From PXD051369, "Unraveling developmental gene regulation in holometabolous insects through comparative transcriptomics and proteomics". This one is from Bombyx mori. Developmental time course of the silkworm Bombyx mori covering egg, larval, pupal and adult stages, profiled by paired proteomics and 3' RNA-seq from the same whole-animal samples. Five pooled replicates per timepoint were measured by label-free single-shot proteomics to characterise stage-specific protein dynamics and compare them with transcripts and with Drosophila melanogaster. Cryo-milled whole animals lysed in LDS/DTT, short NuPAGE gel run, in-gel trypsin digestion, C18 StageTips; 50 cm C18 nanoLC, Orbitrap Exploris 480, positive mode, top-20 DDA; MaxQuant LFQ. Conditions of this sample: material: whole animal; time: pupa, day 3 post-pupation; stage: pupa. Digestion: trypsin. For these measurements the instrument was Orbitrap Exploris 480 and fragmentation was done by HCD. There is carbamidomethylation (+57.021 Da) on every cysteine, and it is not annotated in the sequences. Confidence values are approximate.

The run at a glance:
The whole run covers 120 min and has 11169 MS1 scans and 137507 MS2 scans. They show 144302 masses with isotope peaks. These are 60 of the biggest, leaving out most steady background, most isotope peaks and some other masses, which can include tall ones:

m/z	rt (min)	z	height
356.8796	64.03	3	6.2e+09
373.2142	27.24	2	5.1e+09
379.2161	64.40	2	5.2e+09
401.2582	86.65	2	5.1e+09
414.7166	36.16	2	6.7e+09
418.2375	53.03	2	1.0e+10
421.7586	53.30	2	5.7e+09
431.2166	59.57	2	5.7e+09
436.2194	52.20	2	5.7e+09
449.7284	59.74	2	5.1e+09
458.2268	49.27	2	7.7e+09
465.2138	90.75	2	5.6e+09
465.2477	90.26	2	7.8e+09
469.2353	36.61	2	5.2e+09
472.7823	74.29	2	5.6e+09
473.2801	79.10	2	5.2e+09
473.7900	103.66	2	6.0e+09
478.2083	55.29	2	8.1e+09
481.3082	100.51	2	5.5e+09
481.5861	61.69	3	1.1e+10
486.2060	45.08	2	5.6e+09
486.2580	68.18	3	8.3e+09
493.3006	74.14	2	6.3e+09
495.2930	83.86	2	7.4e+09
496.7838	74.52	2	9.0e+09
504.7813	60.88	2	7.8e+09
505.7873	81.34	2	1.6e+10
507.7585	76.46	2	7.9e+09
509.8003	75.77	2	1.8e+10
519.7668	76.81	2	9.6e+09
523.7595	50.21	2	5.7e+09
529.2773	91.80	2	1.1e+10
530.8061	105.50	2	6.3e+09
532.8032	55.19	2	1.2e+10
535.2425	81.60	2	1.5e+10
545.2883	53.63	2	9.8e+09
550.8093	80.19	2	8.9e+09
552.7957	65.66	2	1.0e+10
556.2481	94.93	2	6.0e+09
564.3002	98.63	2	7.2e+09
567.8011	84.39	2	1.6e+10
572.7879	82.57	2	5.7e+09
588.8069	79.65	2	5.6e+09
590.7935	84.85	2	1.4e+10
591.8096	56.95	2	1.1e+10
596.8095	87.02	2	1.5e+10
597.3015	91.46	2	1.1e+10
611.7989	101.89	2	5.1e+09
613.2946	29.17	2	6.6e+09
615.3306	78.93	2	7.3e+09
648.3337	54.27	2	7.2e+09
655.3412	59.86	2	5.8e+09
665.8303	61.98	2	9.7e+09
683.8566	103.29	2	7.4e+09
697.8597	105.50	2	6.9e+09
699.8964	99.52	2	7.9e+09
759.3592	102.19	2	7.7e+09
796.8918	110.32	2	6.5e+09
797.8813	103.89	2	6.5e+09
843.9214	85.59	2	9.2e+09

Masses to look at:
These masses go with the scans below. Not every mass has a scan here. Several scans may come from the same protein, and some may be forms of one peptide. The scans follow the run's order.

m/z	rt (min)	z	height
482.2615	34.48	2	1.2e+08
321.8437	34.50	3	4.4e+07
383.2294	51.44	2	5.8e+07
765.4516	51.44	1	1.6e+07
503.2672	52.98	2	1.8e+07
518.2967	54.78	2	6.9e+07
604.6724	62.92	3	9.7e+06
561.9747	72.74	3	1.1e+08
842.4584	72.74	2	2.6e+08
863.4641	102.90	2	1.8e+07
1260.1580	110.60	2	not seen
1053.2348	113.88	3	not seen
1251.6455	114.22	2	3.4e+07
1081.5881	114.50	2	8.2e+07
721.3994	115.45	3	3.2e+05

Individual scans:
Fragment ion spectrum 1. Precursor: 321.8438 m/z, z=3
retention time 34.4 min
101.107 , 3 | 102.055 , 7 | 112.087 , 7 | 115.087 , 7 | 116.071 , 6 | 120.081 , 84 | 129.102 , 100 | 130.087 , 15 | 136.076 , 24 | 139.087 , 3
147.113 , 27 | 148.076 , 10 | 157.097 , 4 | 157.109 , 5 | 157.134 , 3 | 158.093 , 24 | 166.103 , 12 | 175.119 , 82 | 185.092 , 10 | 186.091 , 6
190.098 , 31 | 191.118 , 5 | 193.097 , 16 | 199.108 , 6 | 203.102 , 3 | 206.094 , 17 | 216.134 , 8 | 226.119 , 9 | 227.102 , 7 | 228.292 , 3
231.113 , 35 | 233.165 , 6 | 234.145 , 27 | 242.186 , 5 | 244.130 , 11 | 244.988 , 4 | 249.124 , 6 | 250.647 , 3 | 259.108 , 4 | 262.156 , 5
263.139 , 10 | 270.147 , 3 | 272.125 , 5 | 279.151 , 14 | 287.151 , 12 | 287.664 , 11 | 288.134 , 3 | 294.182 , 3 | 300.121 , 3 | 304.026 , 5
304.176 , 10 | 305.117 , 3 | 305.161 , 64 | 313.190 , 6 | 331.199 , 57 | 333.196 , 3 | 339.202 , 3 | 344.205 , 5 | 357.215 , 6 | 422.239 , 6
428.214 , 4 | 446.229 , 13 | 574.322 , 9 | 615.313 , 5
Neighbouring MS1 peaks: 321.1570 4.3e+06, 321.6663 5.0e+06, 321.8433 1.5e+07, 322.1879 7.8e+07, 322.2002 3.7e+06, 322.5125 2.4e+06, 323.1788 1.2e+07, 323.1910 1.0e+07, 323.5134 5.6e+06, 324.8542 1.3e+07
Annotated peaks: y1 at 147.113 | y2 at 234.145 | y3 at 331.199 | y3^2+ at 166.103 | y4 at 446.229 | y5 at 574.322 | y5^2+ at 287.664 | y6^2+ at 344.205 | y1-H2O at 129.102 | y1-NH3 at 130.087 | y2-H2O at 216.134 | y3-H2O at 313.190 | y3-H2O^2+ at 157.097 | y4-H2O at 428.214 | y5-NH3^2+ at 279.151 | b2-H2O at 259.108 | b4-H2O^2+ at 250.647 | b5-H2O at 615.313 | a1 at 102.055 | a2 at 249.124 | internal DPS at 300.121 | internal IKD at 357.215 | immonium K at 101.107 | immonium F at 120.081
Leading candidate: EFIKDPSK 99%

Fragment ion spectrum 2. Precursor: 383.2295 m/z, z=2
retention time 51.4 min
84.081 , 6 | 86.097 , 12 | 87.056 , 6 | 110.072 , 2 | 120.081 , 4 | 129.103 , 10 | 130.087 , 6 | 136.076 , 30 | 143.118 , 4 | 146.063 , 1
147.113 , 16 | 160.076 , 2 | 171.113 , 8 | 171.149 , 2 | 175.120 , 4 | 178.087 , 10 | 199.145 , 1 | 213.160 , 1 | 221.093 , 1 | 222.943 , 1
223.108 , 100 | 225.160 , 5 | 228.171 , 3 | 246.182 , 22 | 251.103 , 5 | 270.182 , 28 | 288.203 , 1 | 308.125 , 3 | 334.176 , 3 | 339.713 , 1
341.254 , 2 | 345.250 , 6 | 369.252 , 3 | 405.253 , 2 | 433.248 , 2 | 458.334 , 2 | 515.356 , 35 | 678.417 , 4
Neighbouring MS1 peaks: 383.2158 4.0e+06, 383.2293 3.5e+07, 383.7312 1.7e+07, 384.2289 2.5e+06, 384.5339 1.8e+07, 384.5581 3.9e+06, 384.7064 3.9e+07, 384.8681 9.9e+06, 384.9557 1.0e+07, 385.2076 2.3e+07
Annotated peaks: y1 at 147.113 | y2 at 246.182 | y3 at 345.250 | y4 at 458.334 | y5 at 515.356 | y6 at 678.417 | y6^2+ at 339.713 | b2 at 251.103 | b3 at 308.125 | y1-H2O at 129.103 | y1-NH3 at 130.087 | y2-H2O at 228.171 | a2 at 223.108 | internal GL-CO at 143.118 | internal GL at 171.113 | internal VV-CO at 171.149 | internal VV at 199.145 | internal LV at 213.160 | internal YG at 221.093 | internal GLV at 270.182 | internal YGL at 334.176 | internal GLVV at 369.252 | internal YGLV at 433.248 | immonium K-NH3 at 84.081 | immonium L/I at 86.097 | immonium Y at 136.076
Leading candidate: SYGLVVK 99%

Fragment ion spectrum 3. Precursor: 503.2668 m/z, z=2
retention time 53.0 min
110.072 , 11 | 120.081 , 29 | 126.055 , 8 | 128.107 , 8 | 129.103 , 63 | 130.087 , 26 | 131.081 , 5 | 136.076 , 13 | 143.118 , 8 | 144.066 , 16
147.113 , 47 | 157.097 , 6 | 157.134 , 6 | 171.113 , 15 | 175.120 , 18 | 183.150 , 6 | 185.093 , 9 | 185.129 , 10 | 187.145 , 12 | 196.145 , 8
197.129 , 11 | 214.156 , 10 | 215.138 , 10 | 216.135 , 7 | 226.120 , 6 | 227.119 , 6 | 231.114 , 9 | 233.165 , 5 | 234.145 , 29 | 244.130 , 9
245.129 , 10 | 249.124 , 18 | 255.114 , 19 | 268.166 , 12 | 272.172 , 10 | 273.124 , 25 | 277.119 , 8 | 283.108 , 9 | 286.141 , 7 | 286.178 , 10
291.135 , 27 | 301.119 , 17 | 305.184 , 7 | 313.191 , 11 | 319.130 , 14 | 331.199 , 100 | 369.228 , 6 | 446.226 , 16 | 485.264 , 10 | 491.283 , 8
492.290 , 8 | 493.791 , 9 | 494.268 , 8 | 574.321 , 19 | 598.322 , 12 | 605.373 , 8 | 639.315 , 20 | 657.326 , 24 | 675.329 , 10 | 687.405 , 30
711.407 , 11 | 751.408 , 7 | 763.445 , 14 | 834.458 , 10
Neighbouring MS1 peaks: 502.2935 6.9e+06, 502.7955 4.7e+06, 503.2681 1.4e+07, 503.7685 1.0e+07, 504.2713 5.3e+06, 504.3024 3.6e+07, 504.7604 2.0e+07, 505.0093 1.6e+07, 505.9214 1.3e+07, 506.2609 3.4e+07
Compared with scan 1, the neutral mass is about 42.01 Da heavier. Shared peaks include that scan's y1, y2, y3, y4 and y5.
Annotated peaks: y1 at 147.113 | y2 at 234.145 | y3 at 331.199 | y4 at 446.226 | y5 at 574.321 | y6 at 687.405 | b2 at 319.130 | y1-H2O at 129.103 | y1-NH3 at 130.087 | y2-H2O at 216.135 | y3-H2O at 313.191 | b2-H2O at 301.119 | b5-H2O at 657.326 | a1 at 144.066 | a2 at 291.135 | internal PS-CO at 157.097 | internal PS at 185.093 | internal KD at 244.130 | immonium F at 120.081
Leading candidate: (+42.01)-EFIKDPSK 85% / anything else 15%

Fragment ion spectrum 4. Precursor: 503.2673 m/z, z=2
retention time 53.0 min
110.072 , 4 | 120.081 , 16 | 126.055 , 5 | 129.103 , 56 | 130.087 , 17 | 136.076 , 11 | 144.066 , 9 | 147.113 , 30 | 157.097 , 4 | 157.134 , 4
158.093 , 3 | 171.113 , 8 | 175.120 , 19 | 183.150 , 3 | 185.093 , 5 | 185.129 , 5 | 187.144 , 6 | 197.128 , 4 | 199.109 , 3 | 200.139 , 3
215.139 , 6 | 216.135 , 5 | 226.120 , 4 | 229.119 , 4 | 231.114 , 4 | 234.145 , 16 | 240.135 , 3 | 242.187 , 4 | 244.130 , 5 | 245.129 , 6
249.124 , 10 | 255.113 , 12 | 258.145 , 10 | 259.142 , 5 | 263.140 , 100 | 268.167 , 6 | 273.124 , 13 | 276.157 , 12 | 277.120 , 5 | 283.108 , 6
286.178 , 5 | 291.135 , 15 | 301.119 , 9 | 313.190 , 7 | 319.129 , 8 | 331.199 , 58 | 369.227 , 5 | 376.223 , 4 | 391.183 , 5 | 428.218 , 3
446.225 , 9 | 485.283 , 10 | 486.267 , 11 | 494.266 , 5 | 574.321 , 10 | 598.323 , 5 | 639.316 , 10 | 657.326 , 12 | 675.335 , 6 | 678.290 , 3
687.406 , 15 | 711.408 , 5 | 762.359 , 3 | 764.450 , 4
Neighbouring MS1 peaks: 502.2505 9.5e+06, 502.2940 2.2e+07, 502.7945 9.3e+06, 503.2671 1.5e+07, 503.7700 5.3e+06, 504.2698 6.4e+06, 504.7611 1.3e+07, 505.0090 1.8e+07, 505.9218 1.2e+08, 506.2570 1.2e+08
Same precursor as scan 3 and at about the same time. The peaks in common include that scan's b2, y1, y2, y3, y4, y5 and y6.
Annotated peaks: y1 at 147.113 | y2 at 234.145 | y3 at 331.199 | y4 at 446.225 | y5 at 574.321 | y6 at 687.406 | b2 at 319.129 | b5 at 675.335 | y1-H2O at 129.103 | y1-NH3 at 130.087 | y2-H2O at 216.135 | y3-H2O at 313.190 | y4-H2O at 428.218 | b2-H2O at 301.119 | b5-H2O at 657.326 | a1 at 144.066 | a2 at 291.135 | precursor-H2O^2+ at 494.266 | immonium F at 120.081
Leading candidate: (+42.01)-EFIKDPSK 85% / anything else 15%

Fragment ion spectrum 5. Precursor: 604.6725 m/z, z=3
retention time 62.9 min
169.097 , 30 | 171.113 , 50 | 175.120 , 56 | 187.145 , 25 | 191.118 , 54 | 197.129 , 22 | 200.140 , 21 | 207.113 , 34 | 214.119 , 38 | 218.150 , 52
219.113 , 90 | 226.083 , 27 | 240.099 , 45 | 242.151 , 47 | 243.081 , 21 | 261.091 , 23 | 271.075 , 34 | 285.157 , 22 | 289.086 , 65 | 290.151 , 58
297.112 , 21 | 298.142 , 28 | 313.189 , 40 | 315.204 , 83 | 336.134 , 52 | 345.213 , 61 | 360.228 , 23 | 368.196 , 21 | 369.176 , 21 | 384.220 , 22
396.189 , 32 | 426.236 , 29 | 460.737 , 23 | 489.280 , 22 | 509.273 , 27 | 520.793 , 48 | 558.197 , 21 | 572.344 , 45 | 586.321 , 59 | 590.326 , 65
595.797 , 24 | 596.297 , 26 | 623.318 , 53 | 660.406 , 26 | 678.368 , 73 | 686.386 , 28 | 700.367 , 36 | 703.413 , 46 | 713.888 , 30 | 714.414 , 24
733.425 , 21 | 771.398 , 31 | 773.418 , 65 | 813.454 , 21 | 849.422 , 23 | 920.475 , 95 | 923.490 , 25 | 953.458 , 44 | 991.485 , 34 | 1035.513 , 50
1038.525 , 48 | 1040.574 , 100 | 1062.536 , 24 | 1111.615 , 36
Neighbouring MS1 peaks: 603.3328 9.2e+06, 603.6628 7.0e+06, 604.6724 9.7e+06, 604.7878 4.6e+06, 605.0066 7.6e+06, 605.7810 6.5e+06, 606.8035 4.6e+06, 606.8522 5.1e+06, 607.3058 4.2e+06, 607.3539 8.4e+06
Annotated peaks: y5 at 572.344 | y7 at 714.414 | y11 at 1040.574 | y11^2+ at 520.793 | y12 at 1111.615 | b2 at 219.113 | b3 at 290.151 | y6-H2O^2+ at 313.189 | y8-H2O^2+ at 384.220 | a2 at 191.118 | internal AAA at 214.119 | internal AAV at 242.151 | internal AAAA at 285.157 | internal PAE at 298.142 | internal APAE at 369.176 | internal PAEK at 426.236
Leading candidate: FAAVAAAVAPSAAAAPAEKK 90%
Likely also present: AVDGYITGVTGR (2+), giving b2 at 171.113 | y1 at 175.120 | y5 at 489.280 | y6 at 590.326 | y7 at 703.413 | y10 at 1038.525

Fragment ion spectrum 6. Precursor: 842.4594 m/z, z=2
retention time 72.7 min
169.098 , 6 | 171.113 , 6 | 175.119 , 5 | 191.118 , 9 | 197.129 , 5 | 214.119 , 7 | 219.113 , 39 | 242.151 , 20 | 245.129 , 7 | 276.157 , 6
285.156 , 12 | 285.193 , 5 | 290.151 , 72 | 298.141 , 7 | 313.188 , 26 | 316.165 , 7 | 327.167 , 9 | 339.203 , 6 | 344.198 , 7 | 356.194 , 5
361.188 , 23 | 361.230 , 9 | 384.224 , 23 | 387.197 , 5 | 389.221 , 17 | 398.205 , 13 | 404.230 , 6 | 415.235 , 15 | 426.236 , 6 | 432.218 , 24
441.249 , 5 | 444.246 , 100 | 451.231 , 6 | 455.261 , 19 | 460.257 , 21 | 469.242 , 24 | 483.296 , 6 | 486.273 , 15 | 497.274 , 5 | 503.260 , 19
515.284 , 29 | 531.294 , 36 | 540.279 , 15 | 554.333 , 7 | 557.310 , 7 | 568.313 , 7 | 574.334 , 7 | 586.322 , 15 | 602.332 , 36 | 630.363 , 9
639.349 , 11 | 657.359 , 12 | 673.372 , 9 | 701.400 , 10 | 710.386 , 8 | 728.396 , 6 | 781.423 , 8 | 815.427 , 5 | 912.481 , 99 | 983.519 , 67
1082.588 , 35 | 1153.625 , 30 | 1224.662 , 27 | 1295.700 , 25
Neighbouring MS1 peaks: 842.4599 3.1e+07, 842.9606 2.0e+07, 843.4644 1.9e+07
Relative to scan 5, the neutral mass is about 128.09 Da lighter. Shared peaks include that scan's b2 and b3. Moved by the same mass: that scan's y5 to 444.246 (y4 here), y7 to 586.322 (y6 here), y11 to 912.481 (y10 here), y12 to 983.519 (y11 here).
Annotated peaks: y2 at 276.157 | y4 at 444.246 | y5 at 515.284 | y6 at 586.322 | y7 at 657.359 | y8 at 728.396 | y9 at 815.427 | y10 at 912.481 | y11 at 983.519 | y12 at 1082.588 | y13 at 1153.625 | y14 at 1224.662 | y15 at 1295.700 | b2 at 219.113 | b3 at 290.151 | b4 at 389.221 | b5 at 460.257 | b6 at 531.294 | b7 at 602.332 | b8 at 701.400 | y4-H2O at 426.236 | y5-H2O at 497.274 | y6-H2O at 568.313 | y7-H2O at 639.349 | y8-H2O at 710.386 | a2 at 191.118 | a7 at 574.334 | internal AP at 169.098 | internal AV at 171.113 | internal AAA at 214.119 | internal AAV at 242.151 | internal AAAA at 285.156 | internal PAE at 298.141 | internal AAVA at 313.188 | internal APSA at 327.167 | internal AVAP at 339.203 | internal PSAAA at 398.205 | internal PSAAAA at 469.242
Leading candidate: FAAVAAAVAPSAAAAPAEK 99%

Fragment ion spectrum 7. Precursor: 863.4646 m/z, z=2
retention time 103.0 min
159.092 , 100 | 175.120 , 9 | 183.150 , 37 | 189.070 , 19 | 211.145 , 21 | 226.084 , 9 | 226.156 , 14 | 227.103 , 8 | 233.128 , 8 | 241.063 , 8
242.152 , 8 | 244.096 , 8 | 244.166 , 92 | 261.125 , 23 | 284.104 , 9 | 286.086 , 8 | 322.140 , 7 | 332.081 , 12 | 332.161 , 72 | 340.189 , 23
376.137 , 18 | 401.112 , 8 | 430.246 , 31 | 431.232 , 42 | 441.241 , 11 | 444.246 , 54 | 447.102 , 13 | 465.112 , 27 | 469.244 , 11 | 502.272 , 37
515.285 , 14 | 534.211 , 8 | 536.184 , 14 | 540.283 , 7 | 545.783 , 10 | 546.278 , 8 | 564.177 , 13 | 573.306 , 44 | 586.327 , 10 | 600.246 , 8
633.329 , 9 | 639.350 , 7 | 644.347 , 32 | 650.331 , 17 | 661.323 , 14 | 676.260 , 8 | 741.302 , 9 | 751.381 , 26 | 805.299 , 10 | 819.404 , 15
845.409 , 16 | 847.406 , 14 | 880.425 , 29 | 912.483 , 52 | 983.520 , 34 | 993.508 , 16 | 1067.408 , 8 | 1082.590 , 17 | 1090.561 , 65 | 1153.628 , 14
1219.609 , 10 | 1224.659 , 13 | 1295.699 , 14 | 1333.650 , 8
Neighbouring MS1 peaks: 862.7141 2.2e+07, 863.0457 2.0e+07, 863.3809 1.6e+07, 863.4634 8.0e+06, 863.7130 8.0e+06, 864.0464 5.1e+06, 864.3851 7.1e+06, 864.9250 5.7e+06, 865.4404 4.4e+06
Relative to scan 6, this peptide measures about 42.01 Da heavier. The peaks in common include scan 6's y5, y6, y10, y11, y12, y13, y14 and y15. Shifted by that mass: that scan's b2 to 261.125, b3 to 332.161, b4 to 431.232, b5 to 502.272, b6 to 573.306.
Annotated peaks: y4 at 444.246 | y5 at 515.285 | y6 at 586.327 | y10 at 912.483 | y11 at 983.520 | y12 at 1082.590 | y13 at 1153.628 | y14 at 1224.659 | y15 at 1295.699 | b2 at 261.125 | b3 at 332.161 | b4 at 431.232 | b5 at 502.272 | b6 at 573.306 | b7 at 644.347 | y7-H2O at 639.350 | a2 at 233.128 | internal AAV at 242.152 | internal PSAAAA at 469.244
Leading candidate: (+42.01)-FAAVAAAVAPSAAAAPAEK 90%

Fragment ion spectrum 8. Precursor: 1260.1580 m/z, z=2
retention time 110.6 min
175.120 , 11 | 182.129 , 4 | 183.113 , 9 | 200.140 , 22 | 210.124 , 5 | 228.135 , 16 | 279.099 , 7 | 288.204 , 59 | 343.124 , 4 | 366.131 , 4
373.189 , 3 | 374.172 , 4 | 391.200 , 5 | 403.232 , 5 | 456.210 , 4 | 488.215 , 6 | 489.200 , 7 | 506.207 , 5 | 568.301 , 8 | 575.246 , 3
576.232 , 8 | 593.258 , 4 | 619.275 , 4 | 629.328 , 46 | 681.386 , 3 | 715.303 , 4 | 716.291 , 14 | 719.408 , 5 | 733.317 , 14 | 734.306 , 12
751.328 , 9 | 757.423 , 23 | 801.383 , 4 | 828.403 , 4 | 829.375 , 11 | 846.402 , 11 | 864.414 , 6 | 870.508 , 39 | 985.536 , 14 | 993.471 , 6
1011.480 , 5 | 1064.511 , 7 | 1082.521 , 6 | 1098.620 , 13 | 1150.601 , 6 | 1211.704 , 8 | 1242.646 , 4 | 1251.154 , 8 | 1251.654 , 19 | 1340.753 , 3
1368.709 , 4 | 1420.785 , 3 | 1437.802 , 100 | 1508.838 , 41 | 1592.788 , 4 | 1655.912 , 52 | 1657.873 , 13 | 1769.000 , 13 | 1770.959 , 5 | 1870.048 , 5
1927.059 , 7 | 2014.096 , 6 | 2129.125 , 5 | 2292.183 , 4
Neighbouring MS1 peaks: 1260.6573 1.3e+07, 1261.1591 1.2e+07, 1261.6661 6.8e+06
Annotated peaks: y1 at 175.120 | y2 at 288.204 | y3 at 403.232 | y5 at 629.328 | y6 at 757.423 | y7 at 870.508 | y8 at 985.536 | y9 at 1098.620 | y10 at 1211.704 | y11 at 1340.753 | y12 at 1437.802 | y12^2+ at 719.408 | y13 at 1508.838 | y14 at 1655.912 | y15 at 1769.000 | y16 at 1870.048 | y17 at 1927.059 | y18 at 2014.096 | y19 at 2129.125 | y20 at 2292.183 | b2 at 228.135 | b3 at 391.200 | b5 at 593.258 | b7 at 751.328 | b8 at 864.414 | b9 at 1011.480 | b10 at 1082.521 | y12-NH3 at 1420.785 | b2-H2O at 210.124 | b3-H2O at 373.189 | b3-NH3 at 374.172 | b4-H2O at 488.215 | b4-NH3 at 489.200 | b5-H2O at 575.246 | b5-NH3 at 576.232 | b7-H2O at 733.317 | b7-NH3 at 734.306 | b8-H2O at 846.402 | b9-H2O at 993.471 | b10-H2O at 1064.511 | a2 at 200.140 | precursor-H2O^2+ at 1251.154 | precursor-NH3^2+ at 1251.654 | internal YD at 279.099 | internal YDS at 366.131 | internal PEILD at 568.301 | internal PEILDI at 681.386
Leading candidate: QVYDSGTIFAPEILDIKPEDLR 99%

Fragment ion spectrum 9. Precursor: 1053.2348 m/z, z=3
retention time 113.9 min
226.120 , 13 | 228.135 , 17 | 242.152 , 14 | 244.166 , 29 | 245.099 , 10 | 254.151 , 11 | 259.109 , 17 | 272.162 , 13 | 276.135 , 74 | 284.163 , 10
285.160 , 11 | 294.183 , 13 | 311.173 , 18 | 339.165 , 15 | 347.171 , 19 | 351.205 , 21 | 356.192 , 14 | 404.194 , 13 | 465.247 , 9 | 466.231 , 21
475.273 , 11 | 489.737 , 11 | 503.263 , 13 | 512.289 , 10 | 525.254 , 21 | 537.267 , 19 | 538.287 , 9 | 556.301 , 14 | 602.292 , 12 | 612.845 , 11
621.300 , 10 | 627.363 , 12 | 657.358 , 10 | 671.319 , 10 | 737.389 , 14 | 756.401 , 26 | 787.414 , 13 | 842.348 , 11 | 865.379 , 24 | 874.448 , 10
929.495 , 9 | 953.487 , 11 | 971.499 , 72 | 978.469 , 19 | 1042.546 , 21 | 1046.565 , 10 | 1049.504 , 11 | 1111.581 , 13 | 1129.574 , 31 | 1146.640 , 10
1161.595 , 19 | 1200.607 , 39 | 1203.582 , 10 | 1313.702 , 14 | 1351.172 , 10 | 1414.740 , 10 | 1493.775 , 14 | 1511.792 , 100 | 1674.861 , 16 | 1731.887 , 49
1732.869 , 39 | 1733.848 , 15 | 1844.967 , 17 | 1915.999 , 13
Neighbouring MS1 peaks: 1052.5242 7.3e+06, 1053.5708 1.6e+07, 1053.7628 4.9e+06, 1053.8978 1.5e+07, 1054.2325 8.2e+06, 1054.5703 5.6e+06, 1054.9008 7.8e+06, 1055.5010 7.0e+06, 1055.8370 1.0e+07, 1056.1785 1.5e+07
Annotated peaks: y2 at 294.183 | y3 at 351.205 | y4 at 466.231 | y5 at 537.267 | y7 at 737.389 | y8 at 874.448 | y9 at 971.499 | y10 at 1042.546 | y11 at 1129.574 | y12 at 1200.607 | y13 at 1313.702 | y13^2+ at 657.358 | y14 at 1414.740 | y15 at 1511.792 | y15^2+ at 756.401 | y16 at 1674.861 | y17 at 1731.887 | y19 at 1915.999 | b2 at 276.135 | b3 at 347.171 | b4 at 404.194 | b5 at 503.263 | b8 at 787.414 | b10 at 929.495 | y9-H2O at 953.487 | y15-H2O at 1493.775 | b2-NH3 at 259.109 | b7-NH3 at 671.319 | internal AGV at 228.135 | internal VAA at 242.152 | internal ALS-H2O at 254.151 | internal ALS at 272.162 | internal QAGV at 356.192 | internal PHSIAN(+0.98) at 621.300
Leading candidate: FQAGVANVAALSLAIGYPTIASAPHSIAN(+0.98)GFK 98%

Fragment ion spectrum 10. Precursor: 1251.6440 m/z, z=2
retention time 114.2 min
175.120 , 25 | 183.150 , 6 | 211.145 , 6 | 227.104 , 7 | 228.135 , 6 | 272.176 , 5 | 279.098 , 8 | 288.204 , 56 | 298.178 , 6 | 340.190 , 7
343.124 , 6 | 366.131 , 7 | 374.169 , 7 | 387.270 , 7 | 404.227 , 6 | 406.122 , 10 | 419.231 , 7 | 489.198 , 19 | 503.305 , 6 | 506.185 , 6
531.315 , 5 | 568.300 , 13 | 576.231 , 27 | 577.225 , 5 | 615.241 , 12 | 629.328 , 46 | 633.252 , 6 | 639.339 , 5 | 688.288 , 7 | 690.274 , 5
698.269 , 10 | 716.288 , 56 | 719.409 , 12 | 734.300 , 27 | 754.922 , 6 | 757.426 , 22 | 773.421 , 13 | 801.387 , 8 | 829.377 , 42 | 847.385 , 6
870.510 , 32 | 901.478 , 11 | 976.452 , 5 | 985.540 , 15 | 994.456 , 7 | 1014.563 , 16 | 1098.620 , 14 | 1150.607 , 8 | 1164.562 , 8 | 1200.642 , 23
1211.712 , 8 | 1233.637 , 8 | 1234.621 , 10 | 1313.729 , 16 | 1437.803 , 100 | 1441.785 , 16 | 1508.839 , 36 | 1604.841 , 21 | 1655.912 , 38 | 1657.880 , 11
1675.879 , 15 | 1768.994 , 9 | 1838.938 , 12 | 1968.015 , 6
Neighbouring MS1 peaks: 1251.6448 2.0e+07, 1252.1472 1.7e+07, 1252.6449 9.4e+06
Compared with scan 8, the neutral mass is about 17.03 Da lighter. Shared peaks include scan 8's y8, y9, y10, y12, y12^2+, y13, y14 and y15. Moved by the same mass: that scan's b3 to 374.169, b5 to 576.231, b7 to 734.300, b8 to 847.385, b9 to 994.456.
Annotated peaks: y1 at 175.120 | y2 at 288.204 | y5 at 629.328 | y6 at 757.426 | y7 at 870.510 | y8 at 985.540 | y9 at 1098.620 | y10 at 1211.712 | y12 at 1437.803 | y12^2+ at 719.409 | y13 at 1508.839 | y13^2+ at 754.922 | y14 at 1655.912 | y15 at 1768.994 | b3 at 374.169 | b4 at 489.198 | b5 at 576.231 | b6 at 633.252 | b7 at 734.300 | b8 at 847.385 | b9 at 994.456 | b6-H2O at 615.241 | b7-H2O at 716.288 | b8-H2O at 829.377 | b9-H2O at 976.452 | internal PE at 227.104 | internal YD at 279.098 | internal PEI at 340.190 | internal YDS at 366.131 | internal GTIF at 419.231 | internal PEILD at 568.300
Leading candidate: (-17.03)-QVYDSGTIFAPEILDIKPEDLR 99%

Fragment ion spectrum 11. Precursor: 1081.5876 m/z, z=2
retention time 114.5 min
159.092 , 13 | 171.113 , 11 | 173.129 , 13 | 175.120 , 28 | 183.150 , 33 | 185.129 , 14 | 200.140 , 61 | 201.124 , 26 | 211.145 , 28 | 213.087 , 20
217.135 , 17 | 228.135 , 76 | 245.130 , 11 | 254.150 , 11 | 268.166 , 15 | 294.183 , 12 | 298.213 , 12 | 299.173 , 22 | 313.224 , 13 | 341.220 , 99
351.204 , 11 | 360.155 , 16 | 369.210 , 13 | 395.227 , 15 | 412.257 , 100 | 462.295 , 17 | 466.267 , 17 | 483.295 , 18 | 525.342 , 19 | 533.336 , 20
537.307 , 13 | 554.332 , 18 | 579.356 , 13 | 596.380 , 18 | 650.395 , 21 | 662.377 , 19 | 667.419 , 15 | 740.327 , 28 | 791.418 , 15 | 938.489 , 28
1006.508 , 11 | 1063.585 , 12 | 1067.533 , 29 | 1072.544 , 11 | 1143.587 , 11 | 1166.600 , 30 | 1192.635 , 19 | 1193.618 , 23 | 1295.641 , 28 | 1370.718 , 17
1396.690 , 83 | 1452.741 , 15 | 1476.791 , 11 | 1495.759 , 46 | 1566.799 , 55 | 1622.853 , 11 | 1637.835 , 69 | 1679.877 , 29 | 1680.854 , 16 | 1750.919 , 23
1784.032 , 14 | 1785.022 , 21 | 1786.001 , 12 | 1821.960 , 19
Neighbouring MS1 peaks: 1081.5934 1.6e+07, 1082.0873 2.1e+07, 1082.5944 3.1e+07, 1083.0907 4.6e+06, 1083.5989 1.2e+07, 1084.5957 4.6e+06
Annotated peaks: y4 at 462.295 | y5 at 533.336 | y6 at 662.377 | y7 at 791.418 | y8 at 938.489 | y9 at 1067.533 | y10 at 1166.600 | y11 at 1295.641 | y12 at 1396.690 | y13 at 1495.759 | y14 at 1566.799 | y15 at 1637.835 | y16 at 1750.919 | y17 at 1821.960 | b2 at 228.135 | b3 at 341.220 | b4 at 412.257 | b5 at 525.342 | b6 at 596.380 | b7 at 667.419 | b4-NH3 at 395.227 | b6-NH3 at 579.356 | b7-NH3 at 650.395 | a2 at 200.140 | a3 at 313.224 | internal AV at 171.113 | internal VT-CO at 173.129 | internal LA at 185.129 | internal VT at 201.124 | internal LLA at 298.213
Leading candidate: NLLAIAAVTEVEFEEATTIK 99%

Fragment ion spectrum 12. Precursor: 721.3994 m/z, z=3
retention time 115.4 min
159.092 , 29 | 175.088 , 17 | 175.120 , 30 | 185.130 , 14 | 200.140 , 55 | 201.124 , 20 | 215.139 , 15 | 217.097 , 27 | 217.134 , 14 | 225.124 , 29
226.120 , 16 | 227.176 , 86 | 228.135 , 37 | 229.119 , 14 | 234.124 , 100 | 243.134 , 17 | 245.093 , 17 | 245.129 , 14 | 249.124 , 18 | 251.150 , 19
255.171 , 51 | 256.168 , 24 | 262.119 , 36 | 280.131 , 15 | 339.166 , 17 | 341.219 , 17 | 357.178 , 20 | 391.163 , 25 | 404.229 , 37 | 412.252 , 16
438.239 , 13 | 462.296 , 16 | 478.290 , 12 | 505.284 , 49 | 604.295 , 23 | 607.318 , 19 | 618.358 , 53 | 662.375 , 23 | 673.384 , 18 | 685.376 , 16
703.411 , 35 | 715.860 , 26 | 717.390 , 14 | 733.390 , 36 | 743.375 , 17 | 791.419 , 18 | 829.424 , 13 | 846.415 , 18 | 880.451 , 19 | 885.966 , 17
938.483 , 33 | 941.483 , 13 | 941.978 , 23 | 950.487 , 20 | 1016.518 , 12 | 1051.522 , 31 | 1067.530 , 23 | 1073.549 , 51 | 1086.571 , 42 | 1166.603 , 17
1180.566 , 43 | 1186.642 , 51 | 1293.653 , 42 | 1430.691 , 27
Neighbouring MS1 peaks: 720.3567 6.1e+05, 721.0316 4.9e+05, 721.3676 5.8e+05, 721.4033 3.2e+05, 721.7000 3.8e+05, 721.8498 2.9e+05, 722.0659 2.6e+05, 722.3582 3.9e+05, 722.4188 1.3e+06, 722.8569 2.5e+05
Same neutral mass as scan 11, at another charge. Shared peaks include scan 11's b3, b4, y4, y6, y7, y8, y9 and y10.
Annotated peaks: y4 at 462.296 | y6 at 662.375 | y7 at 791.419 | y8 at 938.483 | y9 at 1067.530 | y10 at 1166.603 | b2 at 228.135 | b3 at 341.219 | b4 at 412.252 | a2 at 200.140
Leading candidate: NLLAIAAVTEVEFEEATTIK 90%
Likely also present: NFELNIHLEGNFDLTGATR (3+), giving y1 at 175.120 | b2 at 262.119 | b3 at 391.163 | y4 at 404.229 | y6 at 618.358 | y7 at 733.390 | y8 at 880.451 | y10 at 1051.522 | y11 at 1180.566 | y12 at 1293.653

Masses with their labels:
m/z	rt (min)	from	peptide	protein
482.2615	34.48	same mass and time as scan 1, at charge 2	EFIKDPSK	RpP0
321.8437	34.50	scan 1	EFIKDPSK	RpP0
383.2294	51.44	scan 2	SYGLVVK	RpP0
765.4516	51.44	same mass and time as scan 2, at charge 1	SYGLVVK	RpP0
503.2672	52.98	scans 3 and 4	(+42.01)-EFIKDPSK	RpP0
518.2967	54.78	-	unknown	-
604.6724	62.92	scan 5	FAAVAAAVAPSAAAAPAEKK	RpP0
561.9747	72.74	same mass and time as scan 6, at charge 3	FAAVAAAVAPSAAAAPAEK	RpP0
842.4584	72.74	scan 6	FAAVAAAVAPSAAAAPAEK	RpP0
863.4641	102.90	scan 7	(+42.01)-FAAVAAAVAPSAAAAPAEK	RpP0
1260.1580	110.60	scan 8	QVYDSGTIFAPEILDIKPEDLR	RpP0
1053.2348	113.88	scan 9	FQAGVANVAALSLAIGYPTIASAPHSIAN(+0.98)GFK	RpP0
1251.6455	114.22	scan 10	(-17.03)-QVYDSGTIFAPEILDIKPEDLR	RpP0
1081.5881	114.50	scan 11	NLLAIAAVTEVEFEEATTIK	RpP0
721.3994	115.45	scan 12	NLLAIAAVTEVEFEEATTIK	RpP0

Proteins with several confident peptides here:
- Scans 1, 2, 3, 4, 5, 6, 7, 8, 9, 10, 11 and 12: 7 peptides of 60S acidic ribosomal protein P0 (RpP0, Q5UAU1). These scans cover residues 184-212 and 215-294 of its 316 residues.